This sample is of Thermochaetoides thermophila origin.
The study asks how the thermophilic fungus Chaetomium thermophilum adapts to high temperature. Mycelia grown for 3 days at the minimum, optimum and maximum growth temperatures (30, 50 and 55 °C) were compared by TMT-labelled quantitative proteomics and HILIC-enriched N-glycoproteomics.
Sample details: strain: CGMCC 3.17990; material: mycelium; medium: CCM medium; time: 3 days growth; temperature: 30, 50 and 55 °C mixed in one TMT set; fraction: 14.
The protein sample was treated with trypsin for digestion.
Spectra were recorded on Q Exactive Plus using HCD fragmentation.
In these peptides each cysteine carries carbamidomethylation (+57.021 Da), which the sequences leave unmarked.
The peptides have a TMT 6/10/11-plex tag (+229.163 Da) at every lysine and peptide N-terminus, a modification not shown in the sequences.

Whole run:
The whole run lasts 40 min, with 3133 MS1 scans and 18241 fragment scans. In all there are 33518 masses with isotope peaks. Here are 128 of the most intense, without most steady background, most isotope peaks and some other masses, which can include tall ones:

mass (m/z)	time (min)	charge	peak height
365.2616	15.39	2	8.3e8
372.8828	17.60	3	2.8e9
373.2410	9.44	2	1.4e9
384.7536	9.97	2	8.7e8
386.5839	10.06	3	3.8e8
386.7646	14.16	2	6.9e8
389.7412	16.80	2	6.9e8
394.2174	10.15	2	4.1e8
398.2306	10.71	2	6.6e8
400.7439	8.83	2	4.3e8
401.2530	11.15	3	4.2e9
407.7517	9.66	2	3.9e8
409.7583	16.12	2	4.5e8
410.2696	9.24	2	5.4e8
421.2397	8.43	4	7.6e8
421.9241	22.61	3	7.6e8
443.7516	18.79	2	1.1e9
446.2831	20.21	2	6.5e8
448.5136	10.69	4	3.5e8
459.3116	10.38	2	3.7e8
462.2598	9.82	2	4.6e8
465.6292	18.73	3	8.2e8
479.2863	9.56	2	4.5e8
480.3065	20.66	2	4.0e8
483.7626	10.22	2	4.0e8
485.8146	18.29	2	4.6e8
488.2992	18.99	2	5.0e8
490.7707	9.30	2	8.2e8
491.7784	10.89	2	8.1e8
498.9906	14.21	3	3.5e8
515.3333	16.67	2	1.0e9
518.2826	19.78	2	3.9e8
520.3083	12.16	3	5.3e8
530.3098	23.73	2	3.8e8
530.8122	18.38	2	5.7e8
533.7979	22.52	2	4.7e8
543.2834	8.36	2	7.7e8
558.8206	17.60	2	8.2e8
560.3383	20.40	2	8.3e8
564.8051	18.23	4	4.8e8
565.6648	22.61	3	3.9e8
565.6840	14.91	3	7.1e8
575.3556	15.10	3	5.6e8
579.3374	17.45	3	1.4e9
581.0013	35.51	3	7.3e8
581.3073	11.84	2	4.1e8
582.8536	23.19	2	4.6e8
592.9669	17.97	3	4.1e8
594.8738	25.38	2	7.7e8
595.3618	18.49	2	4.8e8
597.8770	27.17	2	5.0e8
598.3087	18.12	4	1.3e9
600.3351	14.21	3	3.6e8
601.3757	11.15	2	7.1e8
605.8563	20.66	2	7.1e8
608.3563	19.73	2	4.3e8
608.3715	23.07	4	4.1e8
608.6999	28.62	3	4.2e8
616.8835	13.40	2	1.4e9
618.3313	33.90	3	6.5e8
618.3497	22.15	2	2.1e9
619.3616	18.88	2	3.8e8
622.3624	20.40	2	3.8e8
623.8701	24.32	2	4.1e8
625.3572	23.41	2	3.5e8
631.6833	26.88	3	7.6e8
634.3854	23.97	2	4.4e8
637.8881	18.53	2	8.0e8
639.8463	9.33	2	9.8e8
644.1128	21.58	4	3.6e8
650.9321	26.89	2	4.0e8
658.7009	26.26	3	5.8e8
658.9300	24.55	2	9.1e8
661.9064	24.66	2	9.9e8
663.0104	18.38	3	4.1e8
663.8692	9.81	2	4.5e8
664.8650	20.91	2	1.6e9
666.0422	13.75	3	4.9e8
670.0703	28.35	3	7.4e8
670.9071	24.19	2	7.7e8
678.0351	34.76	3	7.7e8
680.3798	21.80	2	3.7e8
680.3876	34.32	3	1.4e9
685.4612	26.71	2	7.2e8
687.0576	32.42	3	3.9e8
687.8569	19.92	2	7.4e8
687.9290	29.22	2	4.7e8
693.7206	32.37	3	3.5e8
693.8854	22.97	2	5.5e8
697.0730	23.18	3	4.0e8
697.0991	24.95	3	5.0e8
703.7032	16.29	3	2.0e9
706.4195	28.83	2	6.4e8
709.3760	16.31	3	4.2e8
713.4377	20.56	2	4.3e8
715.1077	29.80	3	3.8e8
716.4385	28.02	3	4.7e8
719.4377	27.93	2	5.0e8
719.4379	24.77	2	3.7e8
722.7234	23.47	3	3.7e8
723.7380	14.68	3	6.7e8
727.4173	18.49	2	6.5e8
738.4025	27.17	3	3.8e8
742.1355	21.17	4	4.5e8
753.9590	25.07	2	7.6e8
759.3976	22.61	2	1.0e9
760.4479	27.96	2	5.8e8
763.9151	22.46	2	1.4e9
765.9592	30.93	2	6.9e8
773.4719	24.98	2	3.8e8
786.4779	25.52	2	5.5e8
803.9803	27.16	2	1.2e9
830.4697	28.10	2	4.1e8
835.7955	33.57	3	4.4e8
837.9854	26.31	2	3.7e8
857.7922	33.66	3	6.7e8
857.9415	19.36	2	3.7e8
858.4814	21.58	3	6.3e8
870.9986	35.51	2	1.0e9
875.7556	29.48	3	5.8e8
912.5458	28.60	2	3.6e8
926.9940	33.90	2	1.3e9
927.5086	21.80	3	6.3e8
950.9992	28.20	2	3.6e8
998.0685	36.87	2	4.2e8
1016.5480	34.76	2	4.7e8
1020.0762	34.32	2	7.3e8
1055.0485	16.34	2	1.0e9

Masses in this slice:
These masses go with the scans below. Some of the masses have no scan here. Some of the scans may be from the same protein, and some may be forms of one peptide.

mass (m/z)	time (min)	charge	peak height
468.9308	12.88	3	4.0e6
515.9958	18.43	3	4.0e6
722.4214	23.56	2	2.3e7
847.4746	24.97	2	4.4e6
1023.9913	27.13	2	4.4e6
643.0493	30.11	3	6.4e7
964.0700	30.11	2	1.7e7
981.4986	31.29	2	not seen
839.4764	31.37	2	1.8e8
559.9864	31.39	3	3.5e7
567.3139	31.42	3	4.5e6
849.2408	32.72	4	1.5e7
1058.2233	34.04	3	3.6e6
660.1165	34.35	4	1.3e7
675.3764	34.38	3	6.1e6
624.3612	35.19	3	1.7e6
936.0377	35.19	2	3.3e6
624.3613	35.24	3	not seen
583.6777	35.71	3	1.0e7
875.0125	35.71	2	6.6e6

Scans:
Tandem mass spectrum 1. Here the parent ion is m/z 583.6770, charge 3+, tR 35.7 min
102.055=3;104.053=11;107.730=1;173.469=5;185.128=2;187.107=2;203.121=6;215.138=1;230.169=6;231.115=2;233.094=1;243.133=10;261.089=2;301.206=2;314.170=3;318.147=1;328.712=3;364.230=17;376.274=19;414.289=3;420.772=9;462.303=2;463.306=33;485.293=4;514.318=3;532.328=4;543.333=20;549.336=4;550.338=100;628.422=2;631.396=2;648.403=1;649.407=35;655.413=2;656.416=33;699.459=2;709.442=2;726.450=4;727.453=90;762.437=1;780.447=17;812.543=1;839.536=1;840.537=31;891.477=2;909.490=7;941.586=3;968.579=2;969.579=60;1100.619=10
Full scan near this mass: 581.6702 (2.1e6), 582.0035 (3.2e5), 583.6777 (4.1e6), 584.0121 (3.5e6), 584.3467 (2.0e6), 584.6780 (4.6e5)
Rank 1: ALEIALEMVSSK
Confidence: confident, 99%
Protein: Coatomer subunit beta (CTHT_0034860, G0S6G7, Chaetomium thermophilum)
Identified fragments: {"y1": 376.274, "y2": 463.306, "y3": 550.338, "y4": 649.407, "y5": 780.447, "y6": 909.490, "b1": 301.206, "b2": 414.289, "b3": 543.333, "b4": 656.416, "b5": 727.453, "b6": 840.537, "b7": 969.579, "b8": 1100.619, "y3-H2O": 532.328, "y4-H2O": 631.396, "y5-H2O": 762.437, "y6-H2O": 891.477, "b5-H2O": 709.442, "a4": 628.422, "a5": 699.459, "a6": 812.543, "a7": 941.586, "int IA": 185.128, "int VS": 187.107, "int MV-CO": 203.121, "int LE-CO": 215.138, "int MV": 231.115, "int EM-CO": 233.094, "int LE": 243.133, "int EM": 261.089, "int EIA": 314.170, "int MVS": 318.147, "imm(E)": 102.055, "imm(M)": 104.053, "cleaved tag": 230.169}

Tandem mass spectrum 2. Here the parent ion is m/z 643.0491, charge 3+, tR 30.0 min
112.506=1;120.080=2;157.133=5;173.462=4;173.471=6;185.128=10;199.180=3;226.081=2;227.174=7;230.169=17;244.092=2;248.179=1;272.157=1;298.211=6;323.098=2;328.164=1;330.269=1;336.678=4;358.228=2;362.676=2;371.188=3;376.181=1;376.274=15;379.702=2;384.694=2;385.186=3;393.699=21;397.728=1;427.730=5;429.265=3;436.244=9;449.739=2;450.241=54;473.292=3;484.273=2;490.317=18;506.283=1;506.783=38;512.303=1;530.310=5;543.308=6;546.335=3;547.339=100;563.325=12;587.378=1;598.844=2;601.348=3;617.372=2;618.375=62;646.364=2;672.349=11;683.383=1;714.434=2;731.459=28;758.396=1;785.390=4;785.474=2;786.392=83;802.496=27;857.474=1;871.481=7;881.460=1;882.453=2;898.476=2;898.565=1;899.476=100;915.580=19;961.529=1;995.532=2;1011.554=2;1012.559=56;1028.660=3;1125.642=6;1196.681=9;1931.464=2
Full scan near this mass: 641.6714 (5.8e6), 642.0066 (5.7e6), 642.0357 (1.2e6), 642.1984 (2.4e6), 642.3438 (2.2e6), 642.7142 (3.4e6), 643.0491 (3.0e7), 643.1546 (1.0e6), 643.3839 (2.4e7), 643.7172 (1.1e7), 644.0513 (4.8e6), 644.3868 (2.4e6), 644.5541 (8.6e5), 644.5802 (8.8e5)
Rank 1: QANENIIIALAGNK
Confidence: confident, 99%
Protein: GTP-binding protein ypt5 (CTHT_0073810, G0SHY4, Chaetomium thermophilum)
Identified fragments: {"y1": 376.274, "y2": 490.317, "y3": 547.339, "y4": 618.375, "y5": 731.459, "y6": 802.496, "y7": 915.580, "y8": 1028.660, "b1": 358.228, "b2": 429.265, "b3": 543.308, "b4": 672.349, "b5": 786.392, "b6": 899.476, "b7": 1012.559, "b8": 1125.642, "b9": 1196.681, "y2-NH3": 473.292, "y3-NH3": 530.310, "y4-NH3": 601.348, "y5-NH3": 714.434, "b6-H2O": 881.460, "b6-NH3": 882.453, "b7-NH3": 995.532, "a5": 758.396, "a6": 871.481, "int IA-CO": 157.133, "int IA": 185.128, "int II-CO": 199.180, "int NE-H2O": 226.081, "int II": 227.174, "int NE": 244.092, "int IIA": 298.211, "cleaved tag": 230.169}

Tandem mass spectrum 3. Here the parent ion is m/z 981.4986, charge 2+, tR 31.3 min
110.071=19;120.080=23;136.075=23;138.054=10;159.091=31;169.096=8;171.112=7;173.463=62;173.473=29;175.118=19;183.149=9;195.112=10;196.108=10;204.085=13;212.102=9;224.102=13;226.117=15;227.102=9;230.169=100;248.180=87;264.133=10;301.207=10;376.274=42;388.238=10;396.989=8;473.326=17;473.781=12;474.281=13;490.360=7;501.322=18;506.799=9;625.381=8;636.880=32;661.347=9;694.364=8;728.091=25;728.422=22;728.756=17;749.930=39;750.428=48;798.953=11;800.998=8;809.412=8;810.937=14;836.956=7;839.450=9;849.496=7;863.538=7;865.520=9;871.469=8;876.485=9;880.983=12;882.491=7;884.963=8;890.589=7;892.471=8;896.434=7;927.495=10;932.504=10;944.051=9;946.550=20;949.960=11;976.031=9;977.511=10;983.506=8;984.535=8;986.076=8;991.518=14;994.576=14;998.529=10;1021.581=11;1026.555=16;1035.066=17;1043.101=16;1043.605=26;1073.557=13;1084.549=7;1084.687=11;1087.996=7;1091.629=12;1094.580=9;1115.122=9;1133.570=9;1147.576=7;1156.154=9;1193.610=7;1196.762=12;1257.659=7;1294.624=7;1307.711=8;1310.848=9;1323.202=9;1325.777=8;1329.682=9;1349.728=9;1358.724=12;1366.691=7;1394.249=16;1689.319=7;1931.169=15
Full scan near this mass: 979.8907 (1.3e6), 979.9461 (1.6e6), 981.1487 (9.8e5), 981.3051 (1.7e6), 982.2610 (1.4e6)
Rank 1: no confident match

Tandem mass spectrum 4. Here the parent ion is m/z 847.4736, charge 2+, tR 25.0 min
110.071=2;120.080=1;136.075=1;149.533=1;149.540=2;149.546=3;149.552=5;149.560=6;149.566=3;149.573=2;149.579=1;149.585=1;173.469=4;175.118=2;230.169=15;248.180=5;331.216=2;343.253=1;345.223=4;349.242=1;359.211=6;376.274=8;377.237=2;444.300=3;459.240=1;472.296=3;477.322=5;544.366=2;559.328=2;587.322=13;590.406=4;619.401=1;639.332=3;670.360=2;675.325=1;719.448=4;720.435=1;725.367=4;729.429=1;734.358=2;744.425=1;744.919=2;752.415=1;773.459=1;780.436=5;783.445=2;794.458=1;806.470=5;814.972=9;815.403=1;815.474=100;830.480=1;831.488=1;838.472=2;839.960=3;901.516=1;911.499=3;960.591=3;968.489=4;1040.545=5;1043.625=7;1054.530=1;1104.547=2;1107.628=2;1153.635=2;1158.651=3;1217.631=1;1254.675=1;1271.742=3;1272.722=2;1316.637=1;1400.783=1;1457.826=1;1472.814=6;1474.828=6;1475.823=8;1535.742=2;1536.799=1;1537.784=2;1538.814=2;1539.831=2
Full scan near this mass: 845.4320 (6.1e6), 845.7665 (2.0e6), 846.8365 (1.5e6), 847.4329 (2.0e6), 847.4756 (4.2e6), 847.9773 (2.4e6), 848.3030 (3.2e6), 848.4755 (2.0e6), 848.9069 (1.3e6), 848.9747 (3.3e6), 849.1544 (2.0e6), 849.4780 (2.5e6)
Rank 1: EIDM[+15.9949]LQELTK
Confidence: confident, 99%
Protein: NADH dehydrogenase [ubiquinone] flavoprotein 1, mitochondrial (CTHT_0040970, G0SA46, Chaetomium thermophilum)
Identified fragments: {"y1": 376.274, "y2": 477.322, "y3": 590.406, "y4": 719.448, "y6": 960.591, "y7": 1107.628, "b1": 359.211, "b2": 472.296, "b3": 587.322, "b4": 734.358, "b7": 1104.547, "b8": 1217.631, "y5-NH3": 830.480, "y7-CH4SO": 1043.625, "y8-CH4SO": 1158.651, "y9-CH4SO": 1271.742, "b4-CH4SO": 670.360, "b5-CH4SO": 783.445, "b6-CH4SO": 911.499, "b7-CH4SO": 1040.545, "b8-CH4SO": 1153.635, "b9-CH4SO": 1254.675, "a1": 331.216, "a2": 444.300, "a3": 559.328, "precursor-CH4SO 2+": 815.474, "precursor-H2O 2+": 838.472, "cleaved tag": 230.169, "y5-NH3 iso1": 831.488}

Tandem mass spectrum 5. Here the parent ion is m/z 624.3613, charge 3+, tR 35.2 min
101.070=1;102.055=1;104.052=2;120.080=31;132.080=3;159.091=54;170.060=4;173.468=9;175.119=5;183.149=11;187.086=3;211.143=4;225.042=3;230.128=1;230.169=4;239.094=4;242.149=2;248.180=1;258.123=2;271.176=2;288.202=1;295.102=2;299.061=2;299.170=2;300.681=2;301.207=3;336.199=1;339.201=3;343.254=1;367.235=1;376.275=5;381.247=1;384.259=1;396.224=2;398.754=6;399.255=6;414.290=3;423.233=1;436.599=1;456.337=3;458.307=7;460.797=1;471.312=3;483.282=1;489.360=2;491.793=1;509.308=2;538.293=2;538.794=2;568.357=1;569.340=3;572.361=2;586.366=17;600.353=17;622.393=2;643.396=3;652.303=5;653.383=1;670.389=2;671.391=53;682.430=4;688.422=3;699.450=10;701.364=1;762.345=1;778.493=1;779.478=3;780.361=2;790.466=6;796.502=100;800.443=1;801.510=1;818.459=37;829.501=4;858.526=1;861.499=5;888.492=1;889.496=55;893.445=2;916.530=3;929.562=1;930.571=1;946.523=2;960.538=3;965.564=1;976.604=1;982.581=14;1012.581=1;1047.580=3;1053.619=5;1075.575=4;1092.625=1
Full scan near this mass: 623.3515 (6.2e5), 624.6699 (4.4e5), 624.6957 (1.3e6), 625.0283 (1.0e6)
Rank 1: ALGEAFAWPIQGLIR
Confidence: confident, 99%
Protein: NADH dehydrogenase [ubiquinone] flavoprotein 1, mitochondrial (CTHT_0040970, G0SA46, Chaetomium thermophilum)
Identified fragments: {"y1": 175.119, "y2": 288.202, "y4": 458.307, "y5": 586.366, "y6": 699.450, "y7": 796.502, "y7 2+": 398.754, "y8": 982.581, "y8 2+": 491.793, "y9": 1053.619, "b1": 301.207, "b2": 414.290, "b3": 471.312, "b4": 600.353, "b5": 671.391, "b6": 818.459, "b7": 889.496, "b8": 1075.575, "y2-NH3": 271.176, "y3-NH3": 384.259, "y5-NH3": 569.340, "y7-NH3": 779.478, "y8-NH3": 965.564, "y8-NH3 2+": 483.282, "b5-H2O": 653.383, "b6-H2O": 800.443, "a4": 572.361, "a5": 643.396, "a6": 790.466, "a7": 861.499, "a8": 1047.580, "int PI-CO": 183.149, "int PI": 211.143, "int AW-CO": 230.128, "int IQ": 242.149, "int AW": 258.123, "int IQG": 299.170, "int PIQ": 339.201, "int PIQG": 396.224, "int PIQGL": 509.308, "int PIQGLI": 622.393, "imm(Q)": 101.070, "imm(E)": 102.055, "imm(F)": 120.080, "imm(W)": 159.091, "cleaved tag": 230.169, "y7 2+ iso1": 399.255}

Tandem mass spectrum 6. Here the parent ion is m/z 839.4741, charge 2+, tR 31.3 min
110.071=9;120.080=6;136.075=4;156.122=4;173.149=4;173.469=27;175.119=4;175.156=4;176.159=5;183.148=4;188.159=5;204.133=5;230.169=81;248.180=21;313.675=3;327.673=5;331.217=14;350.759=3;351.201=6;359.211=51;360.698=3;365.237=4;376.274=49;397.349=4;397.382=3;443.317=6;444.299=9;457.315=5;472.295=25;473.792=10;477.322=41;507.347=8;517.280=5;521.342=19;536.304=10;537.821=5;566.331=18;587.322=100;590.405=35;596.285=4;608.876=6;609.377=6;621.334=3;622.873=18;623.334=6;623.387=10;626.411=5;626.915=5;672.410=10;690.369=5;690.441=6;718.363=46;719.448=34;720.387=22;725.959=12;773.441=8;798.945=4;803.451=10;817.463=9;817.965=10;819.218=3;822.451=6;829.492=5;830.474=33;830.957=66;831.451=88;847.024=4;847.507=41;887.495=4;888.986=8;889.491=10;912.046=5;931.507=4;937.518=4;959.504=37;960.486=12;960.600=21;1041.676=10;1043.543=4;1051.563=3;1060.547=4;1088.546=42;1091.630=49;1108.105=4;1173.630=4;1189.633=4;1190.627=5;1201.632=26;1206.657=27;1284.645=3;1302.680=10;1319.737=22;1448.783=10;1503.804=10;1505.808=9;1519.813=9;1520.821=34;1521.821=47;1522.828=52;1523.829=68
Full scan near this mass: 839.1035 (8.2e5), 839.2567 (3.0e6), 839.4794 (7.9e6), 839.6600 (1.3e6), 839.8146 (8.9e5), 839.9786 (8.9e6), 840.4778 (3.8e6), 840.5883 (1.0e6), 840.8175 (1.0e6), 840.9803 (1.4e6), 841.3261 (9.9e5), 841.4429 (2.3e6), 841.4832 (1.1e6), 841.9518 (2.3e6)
Relative to scan 4, the neutral mass is about 16.00 Da lighter. Shared peaks include that scan's b1, b2, b3, y1, y2, y3 and y4. Moved by the same mass: that scan's b4 to 718.363, b7 to 1088.546, b8 to 1201.632, y7 to 1091.630.
Rank 1: EIDMLQELTK
Confidence: confident, 99%
Protein: NADH dehydrogenase [ubiquinone] flavoprotein 1, mitochondrial (CTHT_0040970, G0SA46, Chaetomium thermophilum)
Identified fragments: {"y1": 376.274, "y2": 477.322, "y3": 590.405, "y4": 719.448, "y5": 847.507, "y7": 1091.630, "y8": 1206.657, "y9": 1319.737, "b1": 359.211, "b2": 472.295, "b3": 587.322, "b4": 718.363, "b5": 831.451, "b6": 959.504, "b7": 1088.546, "b8": 1201.632, "b9": 1302.680, "y5-H2O": 829.492, "y8-NH3": 1189.633, "a1": 331.217, "a2": 444.299, "a4": 690.369, "a5": 803.451, "a6": 931.507, "a7": 1060.547, "a8": 1173.630, "precursor-H2O 2+": 830.474, "precursor-NH3 2+": 830.957, "cleaved tag": 230.169, "y8-NH3 iso1": 1190.627}

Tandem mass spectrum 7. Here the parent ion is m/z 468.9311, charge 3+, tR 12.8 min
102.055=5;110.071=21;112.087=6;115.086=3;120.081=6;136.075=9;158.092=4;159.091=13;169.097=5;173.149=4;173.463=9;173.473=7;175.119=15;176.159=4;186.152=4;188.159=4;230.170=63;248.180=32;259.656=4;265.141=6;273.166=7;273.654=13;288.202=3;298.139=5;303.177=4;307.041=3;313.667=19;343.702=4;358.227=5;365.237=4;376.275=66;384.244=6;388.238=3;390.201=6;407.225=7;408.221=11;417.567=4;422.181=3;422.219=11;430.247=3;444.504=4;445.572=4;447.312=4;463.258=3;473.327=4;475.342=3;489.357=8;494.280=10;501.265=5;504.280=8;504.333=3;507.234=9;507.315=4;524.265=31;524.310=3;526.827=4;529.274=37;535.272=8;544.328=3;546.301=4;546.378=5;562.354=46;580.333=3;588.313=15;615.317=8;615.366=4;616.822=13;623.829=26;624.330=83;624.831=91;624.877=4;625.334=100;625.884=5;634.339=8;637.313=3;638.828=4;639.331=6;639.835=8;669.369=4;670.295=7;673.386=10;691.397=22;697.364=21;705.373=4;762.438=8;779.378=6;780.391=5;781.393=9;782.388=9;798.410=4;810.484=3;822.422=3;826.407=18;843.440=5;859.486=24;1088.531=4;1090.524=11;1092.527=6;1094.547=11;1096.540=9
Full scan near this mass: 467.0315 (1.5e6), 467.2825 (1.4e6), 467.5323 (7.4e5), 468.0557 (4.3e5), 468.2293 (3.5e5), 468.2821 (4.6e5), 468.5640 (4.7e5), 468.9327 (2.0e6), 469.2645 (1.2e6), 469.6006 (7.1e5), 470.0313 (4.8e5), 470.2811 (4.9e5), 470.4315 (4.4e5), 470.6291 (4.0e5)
Rank 1: CRPAEWK
Confidence: confident, 99%
Protein: NADH-ubiquinone oxidoreductase (CTHT_0010950, G0S0R3, Chaetomium thermophilum)
Identified fragments: {"y1": 376.275, "y2": 562.354, "y3": 691.397, "y4": 762.438, "y5": 859.486, "y5 2+": 430.247, "b1": 390.201, "b2": 546.301, "b2 2+": 273.654, "b5": 843.440, "b5 2+": 422.219, "y2-NH3 2+": 273.166, "y3-H2O": 673.386, "b2-NH3": 529.274, "b2-NH3 2+": 265.141, "b3-NH3 2+": 313.667, "b4-NH3": 697.364, "b5-NH3": 826.407, "a3": 615.366, "precursor-NH3 3+": 463.258, "int PAE": 298.139, "imm(E)": 102.055, "imm(R-NH3)": 112.087, "imm(W)": 159.091, "cleaved tag": 230.170}

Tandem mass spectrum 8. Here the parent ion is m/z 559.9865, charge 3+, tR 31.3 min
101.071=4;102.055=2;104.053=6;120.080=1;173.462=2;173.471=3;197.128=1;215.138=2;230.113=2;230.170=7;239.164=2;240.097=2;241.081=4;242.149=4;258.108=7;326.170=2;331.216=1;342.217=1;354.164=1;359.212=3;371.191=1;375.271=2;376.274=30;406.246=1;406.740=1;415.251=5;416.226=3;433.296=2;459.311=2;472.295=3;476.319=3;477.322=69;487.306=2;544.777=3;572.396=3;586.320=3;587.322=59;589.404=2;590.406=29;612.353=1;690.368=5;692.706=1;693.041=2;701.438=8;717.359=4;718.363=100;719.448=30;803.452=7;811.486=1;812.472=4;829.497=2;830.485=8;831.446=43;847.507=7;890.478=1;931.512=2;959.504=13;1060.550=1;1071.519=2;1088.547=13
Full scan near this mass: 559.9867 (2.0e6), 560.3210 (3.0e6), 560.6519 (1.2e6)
The same neutral mass as scan 6, in a different charge state and at about the same time. Recurring here: scan 6's b5, b6, b7, y1, y2, y3, y4 and y5.
Rank 1: EIDMLQELTK
Confidence: confident, 99%
Protein: NADH dehydrogenase [ubiquinone] flavoprotein 1, mitochondrial (CTHT_0040970, G0SA46, Chaetomium thermophilum)
Identified fragments: {"y1": 376.274, "y2": 477.322, "y2 2+": 239.164, "y3": 590.406, "y4": 719.448, "y5": 847.507, "b1": 359.212, "b2": 472.295, "b3": 587.322, "b4": 718.363, "b5": 831.446, "b6": 959.504, "b7": 1088.547, "y2-H2O": 459.311, "y3-H2O": 572.396, "y4-H2O": 701.438, "y5-H2O": 829.497, "y5-NH3": 830.485, "y5-H2O 2+": 415.251, "b7-NH3": 1071.519, "a1": 331.216, "a4": 690.368, "a5": 803.452, "a6": 931.512, "a7": 1060.550, "int LT-H2O": 197.128, "int LT": 215.138, "int QE-CO": 230.113, "int QE-H2O": 240.097, "int LQ": 242.149, "int QE": 258.108, "int LQE": 371.191, "imm(Q)": 101.071, "imm(E)": 102.055, "imm(M)": 104.053, "cleaved tag": 230.170}

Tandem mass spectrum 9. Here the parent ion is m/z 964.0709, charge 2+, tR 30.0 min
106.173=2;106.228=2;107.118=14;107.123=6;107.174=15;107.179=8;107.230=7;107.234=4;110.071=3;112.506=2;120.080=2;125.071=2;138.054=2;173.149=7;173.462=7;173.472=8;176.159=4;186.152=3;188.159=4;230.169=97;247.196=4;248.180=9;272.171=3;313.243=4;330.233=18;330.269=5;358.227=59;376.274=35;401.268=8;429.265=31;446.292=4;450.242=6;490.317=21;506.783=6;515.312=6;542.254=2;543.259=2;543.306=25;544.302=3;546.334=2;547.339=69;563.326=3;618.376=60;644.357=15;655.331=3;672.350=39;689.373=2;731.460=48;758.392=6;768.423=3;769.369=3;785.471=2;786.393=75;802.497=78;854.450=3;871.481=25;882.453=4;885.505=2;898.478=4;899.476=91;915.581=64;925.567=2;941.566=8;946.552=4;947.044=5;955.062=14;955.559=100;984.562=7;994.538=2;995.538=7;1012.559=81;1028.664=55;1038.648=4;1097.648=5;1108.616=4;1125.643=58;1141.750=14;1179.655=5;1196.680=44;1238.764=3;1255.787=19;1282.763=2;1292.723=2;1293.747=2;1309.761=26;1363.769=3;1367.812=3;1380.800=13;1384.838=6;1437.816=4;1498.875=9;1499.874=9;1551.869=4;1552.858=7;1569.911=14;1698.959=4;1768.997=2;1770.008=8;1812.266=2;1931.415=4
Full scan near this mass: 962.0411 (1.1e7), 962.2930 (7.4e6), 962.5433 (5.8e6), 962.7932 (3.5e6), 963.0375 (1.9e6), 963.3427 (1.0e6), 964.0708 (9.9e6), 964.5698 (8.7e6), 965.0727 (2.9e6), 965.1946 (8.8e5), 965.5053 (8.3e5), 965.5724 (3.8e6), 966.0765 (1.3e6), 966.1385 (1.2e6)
Same neutral mass as scan 2, in a different charge state and at about the same time. Recurring here: scan 2's y1, y2, y3, y4, y5, y6, y7 and y8.
Rank 1: QANENIIIALAGNK
Confidence: confident, 99%
Protein: GTP-binding protein ypt5 (CTHT_0073810, G0SHY4, Chaetomium thermophilum)
Identified fragments: {"y1": 376.274, "y2": 490.317, "y3": 547.339, "y4": 618.376, "y5": 731.460, "y6": 802.497, "y7": 915.581, "y8": 1028.664, "y9": 1141.750, "y10": 1255.787, "y11": 1384.838, "y12": 1498.875, "y13": 1569.911, "b1": 358.227, "b2": 429.265, "b3": 543.306, "b4": 672.350, "b5": 786.393, "b6": 899.476, "b7": 1012.559, "b8": 1125.643, "b9": 1196.680, "b10": 1309.761, "b11": 1380.800, "b12": 1437.816, "b13": 1551.869, "y10-NH3": 1238.764, "y11-NH3": 1367.812, "b5-NH3": 769.369, "b6-NH3": 882.453, "b7-NH3": 995.538, "b8-NH3": 1108.616, "b9-NH3": 1179.655, "b11-NH3": 1363.769, "a1": 330.233, "a2": 401.268, "a3": 515.312, "a4": 644.357, "a5": 758.392, "a6": 871.481, "a7": 984.562, "a8": 1097.648, "precursor-H2O 2+": 955.062, "precursor-NH3 2+": 955.559, "cleaved tag": 230.169, "y12 iso1": 1499.874}

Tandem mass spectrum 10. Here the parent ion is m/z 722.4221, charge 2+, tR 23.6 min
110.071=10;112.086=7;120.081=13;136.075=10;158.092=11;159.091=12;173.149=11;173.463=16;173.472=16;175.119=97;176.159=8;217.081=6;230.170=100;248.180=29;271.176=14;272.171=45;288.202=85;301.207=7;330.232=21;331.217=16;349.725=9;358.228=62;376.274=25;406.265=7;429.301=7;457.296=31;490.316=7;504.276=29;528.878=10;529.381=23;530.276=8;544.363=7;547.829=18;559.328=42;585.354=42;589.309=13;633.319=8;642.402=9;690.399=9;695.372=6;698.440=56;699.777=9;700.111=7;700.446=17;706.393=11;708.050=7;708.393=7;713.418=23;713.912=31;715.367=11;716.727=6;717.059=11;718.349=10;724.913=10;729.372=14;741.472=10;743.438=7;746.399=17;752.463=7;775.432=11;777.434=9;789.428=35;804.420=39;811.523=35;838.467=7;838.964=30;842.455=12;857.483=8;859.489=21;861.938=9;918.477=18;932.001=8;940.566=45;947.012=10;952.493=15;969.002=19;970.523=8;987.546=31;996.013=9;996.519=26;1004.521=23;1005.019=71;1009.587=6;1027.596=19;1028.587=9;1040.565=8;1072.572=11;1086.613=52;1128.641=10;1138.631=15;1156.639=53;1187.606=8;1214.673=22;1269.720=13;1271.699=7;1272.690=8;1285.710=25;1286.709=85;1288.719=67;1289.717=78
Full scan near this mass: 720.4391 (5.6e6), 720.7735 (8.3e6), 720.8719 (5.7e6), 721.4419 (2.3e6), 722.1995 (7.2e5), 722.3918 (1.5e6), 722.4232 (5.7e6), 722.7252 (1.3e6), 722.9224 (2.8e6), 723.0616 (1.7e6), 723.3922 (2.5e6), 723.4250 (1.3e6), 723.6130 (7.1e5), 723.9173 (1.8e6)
Rank 1: QVQLLESEIR
Confidence: confident, 99%
Protein: Serine/threonine-protein phosphatase (CTHT_0069360, G0SHA9, Chaetomium thermophilum)
Identified fragments: {"y1": 175.119, "y2": 288.202, "y4": 504.276, "y5": 633.319, "y6": 746.399, "y7": 859.489, "y8": 987.546, "y9": 1086.613, "b1": 358.228, "b2": 457.296, "b3": 585.354, "b4": 698.440, "b5": 811.523, "b6": 940.566, "b7": 1027.596, "b8": 1156.639, "b9": 1269.720, "y1-NH3": 158.092, "y2-NH3": 271.176, "y6-NH3": 729.372, "y7-NH3": 842.455, "y8-NH3": 970.523, "b7-H2O": 1009.587, "b8-H2O": 1138.631, "a1": 330.232, "a2": 429.301, "a8": 1128.641, "precursor-H2O 2+": 713.418, "precursor-NH3 2+": 713.912, "imm(R-NH3)": 112.086, "cleaved tag": 230.170}
Further peaks fit a co-eluting peptide: TIDFAGQKEEVWER, charge 3, m/z 722.72; its peaks: b3 559.328, y4 589.309, b4 706.393, y5 718.349, b5 777.434

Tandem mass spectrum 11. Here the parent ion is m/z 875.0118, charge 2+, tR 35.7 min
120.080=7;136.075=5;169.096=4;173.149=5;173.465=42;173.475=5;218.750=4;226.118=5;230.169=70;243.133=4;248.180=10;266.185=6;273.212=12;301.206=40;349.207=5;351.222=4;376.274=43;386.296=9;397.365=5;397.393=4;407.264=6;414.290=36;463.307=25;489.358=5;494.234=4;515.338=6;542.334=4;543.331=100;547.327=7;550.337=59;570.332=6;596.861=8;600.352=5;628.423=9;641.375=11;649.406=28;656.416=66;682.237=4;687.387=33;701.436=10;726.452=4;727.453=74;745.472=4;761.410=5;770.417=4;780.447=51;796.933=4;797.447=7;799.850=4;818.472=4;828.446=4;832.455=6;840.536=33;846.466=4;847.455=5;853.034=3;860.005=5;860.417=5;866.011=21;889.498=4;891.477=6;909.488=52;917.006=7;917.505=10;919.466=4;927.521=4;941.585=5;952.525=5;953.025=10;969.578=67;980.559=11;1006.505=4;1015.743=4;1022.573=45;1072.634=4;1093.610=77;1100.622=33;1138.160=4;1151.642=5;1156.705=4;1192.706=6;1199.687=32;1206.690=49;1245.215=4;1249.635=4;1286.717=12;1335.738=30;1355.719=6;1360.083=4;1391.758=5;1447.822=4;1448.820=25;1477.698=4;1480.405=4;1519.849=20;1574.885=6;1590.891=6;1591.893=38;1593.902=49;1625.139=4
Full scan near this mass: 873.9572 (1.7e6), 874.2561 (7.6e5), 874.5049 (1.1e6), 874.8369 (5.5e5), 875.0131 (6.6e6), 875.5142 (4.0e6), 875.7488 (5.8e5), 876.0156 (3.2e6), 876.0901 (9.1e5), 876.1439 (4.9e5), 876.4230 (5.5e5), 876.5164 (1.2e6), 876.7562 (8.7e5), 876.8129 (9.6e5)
The same neutral mass as scan 1, at another charge and at about the same time. Shared peaks include that scan's b7, b8, y1, y2, y3, y4, y5 and y6.
Rank 1: ALEIALEMVSSK
Confidence: confident, 99%
Protein: Coatomer subunit beta (CTHT_0034860, G0S6G7, Chaetomium thermophilum)
Identified fragments: {"y1": 376.274, "y2": 463.307, "y3": 550.337, "y4": 649.406, "y5": 780.447, "y6": 909.488, "y7": 1022.573, "y8": 1093.610, "y9": 1206.690, "y10": 1335.738, "y11": 1448.820, "b1": 301.206, "b2": 414.290, "b3": 543.331, "b4": 656.416, "b5": 727.453, "b6": 840.536, "b7": 969.578, "b8": 1100.622, "b9": 1199.687, "b10": 1286.717, "y6-H2O": 891.477, "a1": 273.212, "a2": 386.296, "a3": 515.338, "a4": 628.423, "a7": 941.585, "precursor-H2O 2+": 866.011, "int LE": 243.133, "cleaved tag": 230.169}

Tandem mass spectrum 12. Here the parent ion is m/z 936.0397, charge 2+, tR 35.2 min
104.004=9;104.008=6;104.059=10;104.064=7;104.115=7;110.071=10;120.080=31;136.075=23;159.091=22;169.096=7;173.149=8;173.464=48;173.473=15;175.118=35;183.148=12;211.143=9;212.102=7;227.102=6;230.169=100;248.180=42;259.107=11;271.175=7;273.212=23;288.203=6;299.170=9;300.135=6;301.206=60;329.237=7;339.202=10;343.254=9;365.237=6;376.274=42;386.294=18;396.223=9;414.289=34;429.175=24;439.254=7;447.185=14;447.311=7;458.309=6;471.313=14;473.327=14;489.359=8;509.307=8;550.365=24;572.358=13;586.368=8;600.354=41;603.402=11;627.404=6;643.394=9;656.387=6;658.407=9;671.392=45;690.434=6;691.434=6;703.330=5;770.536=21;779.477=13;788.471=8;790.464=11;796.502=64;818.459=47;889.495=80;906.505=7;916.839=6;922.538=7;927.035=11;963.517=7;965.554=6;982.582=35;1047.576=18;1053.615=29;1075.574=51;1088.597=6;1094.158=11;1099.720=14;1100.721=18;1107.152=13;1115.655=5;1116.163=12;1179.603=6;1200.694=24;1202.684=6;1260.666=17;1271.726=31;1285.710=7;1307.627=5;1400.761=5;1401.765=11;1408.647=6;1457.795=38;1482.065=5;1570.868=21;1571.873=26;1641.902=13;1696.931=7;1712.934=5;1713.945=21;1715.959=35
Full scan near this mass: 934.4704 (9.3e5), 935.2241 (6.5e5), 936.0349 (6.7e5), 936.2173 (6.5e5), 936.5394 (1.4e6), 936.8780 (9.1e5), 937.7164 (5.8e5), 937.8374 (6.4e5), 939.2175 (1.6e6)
Same neutral mass as scan 5, at another charge and at about the same time. Shared peaks include scan 5's b8, y1, y2, y4, y5, y7, y8 and y9.
Rank 1: ALGEAFAWPIQGLIR
Confidence: confident, 99%
Protein: NADH dehydrogenase [ubiquinone] flavoprotein 1, mitochondrial (CTHT_0040970, G0SA46, Chaetomium thermophilum)
Identified fragments: {"y1": 175.118, "y2": 288.203, "y4": 458.309, "y5": 586.368, "y7": 796.502, "y8": 982.582, "y9": 1053.615, "y10": 1200.694, "y11": 1271.726, "y12": 1400.761, "y13": 1457.795, "y14": 1570.868, "b1": 301.206, "b2": 414.289, "b3": 471.313, "b4": 600.354, "b5": 671.392, "b6": 818.459, "b7": 889.495, "b8": 1075.574, "b10": 1285.710, "y2-NH3": 271.175, "y7-NH3": 779.477, "y8-NH3": 965.554, "a1": 273.212, "a2": 386.294, "a4": 572.358, "a5": 643.394, "a6": 790.464, "a8": 1047.576, "precursor-H2O 2+": 927.035, "int PI-CO": 183.148, "int PI": 211.143, "int IQG": 299.170, "int PIQ": 339.202, "int PIQG": 396.223, "int PIQGL": 509.307, "imm(F)": 120.080, "imm(W)": 159.091, "cleaved tag": 230.169, "y14 iso1": 1571.873}

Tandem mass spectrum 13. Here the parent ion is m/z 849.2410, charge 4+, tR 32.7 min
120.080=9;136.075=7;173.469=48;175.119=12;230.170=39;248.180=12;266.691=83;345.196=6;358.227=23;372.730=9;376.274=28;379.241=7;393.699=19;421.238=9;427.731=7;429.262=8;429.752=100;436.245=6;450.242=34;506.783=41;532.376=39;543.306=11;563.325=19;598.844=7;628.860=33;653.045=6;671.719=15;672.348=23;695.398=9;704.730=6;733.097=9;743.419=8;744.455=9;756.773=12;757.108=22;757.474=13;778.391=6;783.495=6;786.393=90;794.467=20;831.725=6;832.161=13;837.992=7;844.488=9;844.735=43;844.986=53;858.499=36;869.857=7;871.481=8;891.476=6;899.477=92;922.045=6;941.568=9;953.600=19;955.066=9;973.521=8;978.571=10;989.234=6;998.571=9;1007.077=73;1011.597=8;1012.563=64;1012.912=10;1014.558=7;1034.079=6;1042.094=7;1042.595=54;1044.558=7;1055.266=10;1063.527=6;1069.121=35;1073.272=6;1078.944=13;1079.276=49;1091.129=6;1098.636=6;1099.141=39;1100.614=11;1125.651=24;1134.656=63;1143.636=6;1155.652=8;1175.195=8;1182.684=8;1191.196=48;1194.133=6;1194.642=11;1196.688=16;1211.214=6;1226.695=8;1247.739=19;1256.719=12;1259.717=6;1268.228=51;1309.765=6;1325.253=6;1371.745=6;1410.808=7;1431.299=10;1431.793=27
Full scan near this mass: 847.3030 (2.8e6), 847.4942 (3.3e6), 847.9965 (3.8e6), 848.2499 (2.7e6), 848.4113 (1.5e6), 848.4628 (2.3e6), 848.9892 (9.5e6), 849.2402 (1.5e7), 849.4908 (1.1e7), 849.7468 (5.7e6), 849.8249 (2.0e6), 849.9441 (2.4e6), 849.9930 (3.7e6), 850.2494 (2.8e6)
Rank 1: QANENIIIALAGNKLDLVADNPDKR as its M+1 isotope
Confidence: confident, 99%
Protein: GTP-binding protein ypt5 (CTHT_0073810, G0SHY4, Chaetomium thermophilum)
Identified fragments: {"y1": 175.119, "y2": 532.376, "y2 2+": 266.691, "y4": 744.455, "y4 2+": 372.730, "y5": 858.499, "y5 2+": 429.752, "y6": 973.521, "y7": 1044.558, "y8": 1143.636, "y9": 1256.719, "y9 2+": 628.860, "y10": 1371.745, "y13 2+": 978.571, "y14 2+": 1007.077, "y14 3+": 671.719, "y15 2+": 1042.595, "y15 3+": 695.398, "y16 2+": 1099.141, "y16 3+": 733.097, "y17 2+": 1134.656, "y17 3+": 756.773, "y18 2+": 1191.196, "y18 3+": 794.467, "y19 2+": 1247.739, "y19 3+": 832.161, "y20 3+": 869.857, "b1": 358.227, "b2": 429.262, "b3": 543.306, "b4": 672.348, "b5": 786.393, "b6": 899.477, "b7": 1012.563, "b8": 1125.651, "b9": 1196.688, "b10": 1309.765, "b14 2+": 955.066, "b16 2+": 1069.121, "b18 2+": 1175.195, "b20 2+": 1268.228, "b21 2+": 1325.253, "b23 2+": 1431.299, "y5-NH3 2+": 421.238, "y14-NH3 2+": 998.571, "y15-NH3 2+": 1034.079, "y18-NH3 2+": 1182.684, "b20-NH3 2+": 1259.717, "a6": 871.481, "precursor-H2O 4+": 844.488, "precursor-NH3 4+": 844.735, "cleaved tag": 230.170, "y17 3+ iso1": 757.108, "precursor-NH3 4+ iso1": 844.986, "b23 2+ iso1": 1431.793}

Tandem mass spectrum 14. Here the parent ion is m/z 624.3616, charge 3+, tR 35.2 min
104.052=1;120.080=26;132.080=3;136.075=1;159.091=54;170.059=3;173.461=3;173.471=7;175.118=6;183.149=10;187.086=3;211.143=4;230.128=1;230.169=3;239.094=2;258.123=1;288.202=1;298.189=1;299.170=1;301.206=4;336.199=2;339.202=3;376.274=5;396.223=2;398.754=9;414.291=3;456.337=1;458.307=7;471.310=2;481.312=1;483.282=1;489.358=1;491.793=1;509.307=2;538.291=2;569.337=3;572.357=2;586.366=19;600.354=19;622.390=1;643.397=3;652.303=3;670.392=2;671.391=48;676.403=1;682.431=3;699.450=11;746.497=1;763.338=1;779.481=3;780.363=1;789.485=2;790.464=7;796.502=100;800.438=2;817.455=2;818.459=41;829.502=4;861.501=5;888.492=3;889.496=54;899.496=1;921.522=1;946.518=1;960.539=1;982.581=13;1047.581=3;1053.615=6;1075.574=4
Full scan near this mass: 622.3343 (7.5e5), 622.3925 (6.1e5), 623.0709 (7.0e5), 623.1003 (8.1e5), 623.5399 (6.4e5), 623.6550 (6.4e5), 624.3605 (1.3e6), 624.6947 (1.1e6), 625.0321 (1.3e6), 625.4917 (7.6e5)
Same precursor as scan 5 and at about the same time. Recurring here: that scan's y4, y5, y6, y7, y7 2+, y8, y8 2+ and y9.
Rank 1: ALGEAFAWPIQGLIR
Confidence: confident, 99%
Protein: NADH dehydrogenase [ubiquinone] flavoprotein 1, mitochondrial (CTHT_0040970, G0SA46, Chaetomium thermophilum)
Identified fragments: {"y1": 175.118, "y2": 288.202, "y4": 458.307, "y5": 586.366, "y6": 699.450, "y7": 796.502, "y7 2+": 398.754, "y8": 982.581, "y8 2+": 491.793, "y9": 1053.615, "b1": 301.206, "b2": 414.291, "b3": 471.310, "b4": 600.354, "b5": 671.391, "b6": 818.459, "b7": 889.496, "b8": 1075.574, "y5-NH3": 569.337, "y7-NH3": 779.481, "y8-NH3 2+": 483.282, "a4": 572.357, "a5": 643.397, "a6": 790.464, "a7": 861.501, "a8": 1047.581, "int PI-CO": 183.149, "int PI": 211.143, "int AW-CO": 230.128, "int AW": 258.123, "int IQG": 299.170, "int PIQ": 339.202, "int PIQG": 396.223, "int PIQGL": 509.307, "int PIQGLI": 622.390, "imm(F)": 120.080, "imm(W)": 159.091, "cleaved tag": 230.169}

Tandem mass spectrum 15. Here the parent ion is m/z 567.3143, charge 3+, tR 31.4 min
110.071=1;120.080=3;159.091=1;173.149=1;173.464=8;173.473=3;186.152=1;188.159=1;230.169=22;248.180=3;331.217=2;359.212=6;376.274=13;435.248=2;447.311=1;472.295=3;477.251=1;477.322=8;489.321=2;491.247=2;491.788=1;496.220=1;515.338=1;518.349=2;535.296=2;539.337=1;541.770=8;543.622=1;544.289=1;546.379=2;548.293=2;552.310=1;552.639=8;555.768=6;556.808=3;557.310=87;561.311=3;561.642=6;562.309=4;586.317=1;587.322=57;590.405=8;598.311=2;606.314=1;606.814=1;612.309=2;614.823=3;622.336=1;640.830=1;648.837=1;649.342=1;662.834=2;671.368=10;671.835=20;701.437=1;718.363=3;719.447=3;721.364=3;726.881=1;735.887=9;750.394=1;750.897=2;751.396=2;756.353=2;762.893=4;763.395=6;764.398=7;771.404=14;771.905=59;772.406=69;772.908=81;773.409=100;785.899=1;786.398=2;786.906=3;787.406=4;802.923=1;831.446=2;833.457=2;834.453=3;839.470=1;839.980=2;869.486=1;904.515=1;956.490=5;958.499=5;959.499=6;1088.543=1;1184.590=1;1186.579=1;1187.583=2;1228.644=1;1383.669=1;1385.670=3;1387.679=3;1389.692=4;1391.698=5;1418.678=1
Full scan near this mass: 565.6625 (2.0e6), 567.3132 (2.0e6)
Against scan 8, this peptide measures about 21.98 Da heavier. Recurring here: scan 8's b2, b3, b4, b5, b6, y1, y2 and y3. Moved by the same mass: scan 8's y5 to 869.486.
Rank 1: EIDMLQELTK with a sodium ion in place of a proton (+21.982 Da) (unlocalised)
Confidence: fairly confident, 90%
Protein: NADH dehydrogenase [ubiquinone] flavoprotein 1, mitochondrial (CTHT_0040970, G0SA46, Chaetomium thermophilum)
Identified fragments: {"y1": 376.274, "y2": 477.322, "y3": 590.405, "y5": 869.486, "y5 2+": 435.248, "y6 2+": 491.788, "y7 2+": 557.310, "y8": 1228.644, "y8 2+": 614.823, "y9 2+": 671.368, "b1": 359.212, "b2": 472.295, "b3": 587.322, "b4": 718.363, "b5": 831.446, "b6": 959.499, "y8-NH3 2+": 606.314, "a1": 331.217, "precursor-H2O 3+": 561.311, "precursor-NH3 3+": 561.642, "cleaved tag": 230.169, "y8-NH3 2+ iso1": 606.814}

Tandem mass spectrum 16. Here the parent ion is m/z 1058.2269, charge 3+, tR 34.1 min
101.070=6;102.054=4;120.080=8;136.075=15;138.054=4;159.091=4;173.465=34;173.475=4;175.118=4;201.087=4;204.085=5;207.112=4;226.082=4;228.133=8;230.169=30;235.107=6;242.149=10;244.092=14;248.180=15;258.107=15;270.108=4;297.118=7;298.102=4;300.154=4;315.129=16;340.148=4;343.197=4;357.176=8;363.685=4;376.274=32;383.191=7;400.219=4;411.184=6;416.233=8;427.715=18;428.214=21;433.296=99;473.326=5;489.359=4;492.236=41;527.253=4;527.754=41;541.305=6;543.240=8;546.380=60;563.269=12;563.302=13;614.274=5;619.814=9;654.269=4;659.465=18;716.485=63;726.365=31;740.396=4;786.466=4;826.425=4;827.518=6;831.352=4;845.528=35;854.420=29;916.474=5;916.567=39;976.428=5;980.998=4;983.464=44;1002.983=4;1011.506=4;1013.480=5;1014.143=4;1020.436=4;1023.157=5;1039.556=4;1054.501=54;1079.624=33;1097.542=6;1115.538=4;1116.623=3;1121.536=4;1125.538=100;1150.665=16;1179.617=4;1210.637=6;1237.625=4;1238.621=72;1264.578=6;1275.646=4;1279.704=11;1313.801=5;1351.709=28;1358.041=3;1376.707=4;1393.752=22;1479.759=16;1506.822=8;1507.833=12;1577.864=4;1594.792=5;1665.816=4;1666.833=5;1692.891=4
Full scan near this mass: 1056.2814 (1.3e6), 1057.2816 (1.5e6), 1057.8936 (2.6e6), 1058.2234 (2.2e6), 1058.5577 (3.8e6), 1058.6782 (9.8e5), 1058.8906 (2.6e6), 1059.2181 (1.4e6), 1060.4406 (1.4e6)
Rank 1: GEFYQEAAILQN[+0.9840]AINEAYAEGLIGK as its M+1 isotope
Confidence: fairly confident, 90%
Protein: NADH dehydrogenase [ubiquinone] flavoprotein 1, mitochondrial (CTHT_0040970, G0SA46, Chaetomium thermophilum)
Identified fragments: {"y1": 376.274, "y2": 433.296, "y3": 546.380, "y4": 659.465, "y5": 716.485, "y6": 845.528, "y7": 916.567, "y8": 1079.624, "y9": 1150.665, "y10": 1279.704, "y11": 1393.752, "y12": 1506.822, "y13": 1577.864, "y14": 1692.891, "b2": 416.233, "b3": 563.302, "b4": 726.365, "b5": 854.420, "b6": 983.464, "b7": 1054.501, "b8": 1125.538, "b9": 1238.621, "b10": 1351.709, "b11": 1479.759, "b12": 1594.792, "b13": 1665.816, "y6-H2O": 827.518, "y11-NH3": 1376.707, "a5": 826.425, "a8": 1097.542, "int EA": 201.087, "int AY-CO": 207.112, "int IN": 228.133, "int AY": 235.107, "int LQ": 242.149, "int QN[+0.9840]": 244.092, "int QE": 258.107, "int N[+0.9840]AI": 300.154, "int QN[+0.9840]A": 315.129, "int LQN[+0.9840]": 357.176, "int LQN[+0.9840]A": 428.214, "imm(Q)": 101.070, "imm(E)": 102.054, "imm(F)": 120.080, "imm(Y)": 136.075, "cleaved tag": 230.169, "y12 iso1": 1507.833, "b13 iso1": 1666.833}

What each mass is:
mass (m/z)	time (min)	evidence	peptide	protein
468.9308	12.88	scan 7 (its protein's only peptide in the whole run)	CRPAEWK	NADH-ubiquinone oxidoreductase (G0S0R3) (rests on one peptide)
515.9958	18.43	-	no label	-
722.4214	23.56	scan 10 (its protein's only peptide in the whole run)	QVQLLESEIR	Serine/threonine-protein phosphatase (G0SHA9) (rests on one peptide)
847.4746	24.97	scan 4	EIDM[+15.9949]LQELTK	NADH dehydrogenase [ubiquinone] flavoprotein 1, mitochondrial (G0SA46)
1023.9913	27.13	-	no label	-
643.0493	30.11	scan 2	QANENIIIALAGNK	GTP-binding protein ypt5 (G0SHY4)
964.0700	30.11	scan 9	QANENIIIALAGNK	GTP-binding protein ypt5 (G0SHY4)
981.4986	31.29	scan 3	no label	-
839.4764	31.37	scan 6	EIDMLQELTK	NADH dehydrogenase [ubiquinone] flavoprotein 1, mitochondrial (G0SA46)
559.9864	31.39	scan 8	EIDMLQELTK	NADH dehydrogenase [ubiquinone] flavoprotein 1, mitochondrial (G0SA46)
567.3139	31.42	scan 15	EIDMLQELTK + a sodium ion in place of a proton (+21.982 Da) (site open)	NADH dehydrogenase [ubiquinone] flavoprotein 1, mitochondrial (G0SA46)
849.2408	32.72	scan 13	QANENIIIALAGNKLDLVADNPDKR as its M+1 isotope	GTP-binding protein ypt5 (G0SHY4)
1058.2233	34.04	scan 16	GEFYQEAAILQN[+0.9840]AINEAYAEGLIGK as its M+1 isotope	NADH dehydrogenase [ubiquinone] flavoprotein 1, mitochondrial (G0SA46)
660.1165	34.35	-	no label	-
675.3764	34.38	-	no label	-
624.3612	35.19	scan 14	ALGEAFAWPIQGLIR	NADH dehydrogenase [ubiquinone] flavoprotein 1, mitochondrial (G0SA46)
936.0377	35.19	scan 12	ALGEAFAWPIQGLIR	NADH dehydrogenase [ubiquinone] flavoprotein 1, mitochondrial (G0SA46)
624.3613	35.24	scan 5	ALGEAFAWPIQGLIR	NADH dehydrogenase [ubiquinone] flavoprotein 1, mitochondrial (G0SA46)
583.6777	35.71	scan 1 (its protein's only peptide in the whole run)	ALEIALEMVSSK	Coatomer subunit beta (G0S6G7) (rests on one peptide)
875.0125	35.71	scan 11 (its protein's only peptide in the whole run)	ALEIALEMVSSK	Coatomer subunit beta (G0S6G7) (rests on one peptide)

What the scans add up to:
- Scans 2, 9 and 13: 2 peptides of GTP-binding protein ypt5 (CTHT_0073810, G0SHY4, Chaetomium thermophilum). These scans cover residues 119-143 of its 219 residues.
- Scans 4, 5, 6, 8, 12, 14, 15 and 16: 3 peptides of NADH dehydrogenase [ubiquinone] flavoprotein 1, mitochondrial (CTHT_0040970, G0SA46, Chaetomium thermophilum). These scans cover residues 186-210, 434-443 and 452-466 of its 507 residues.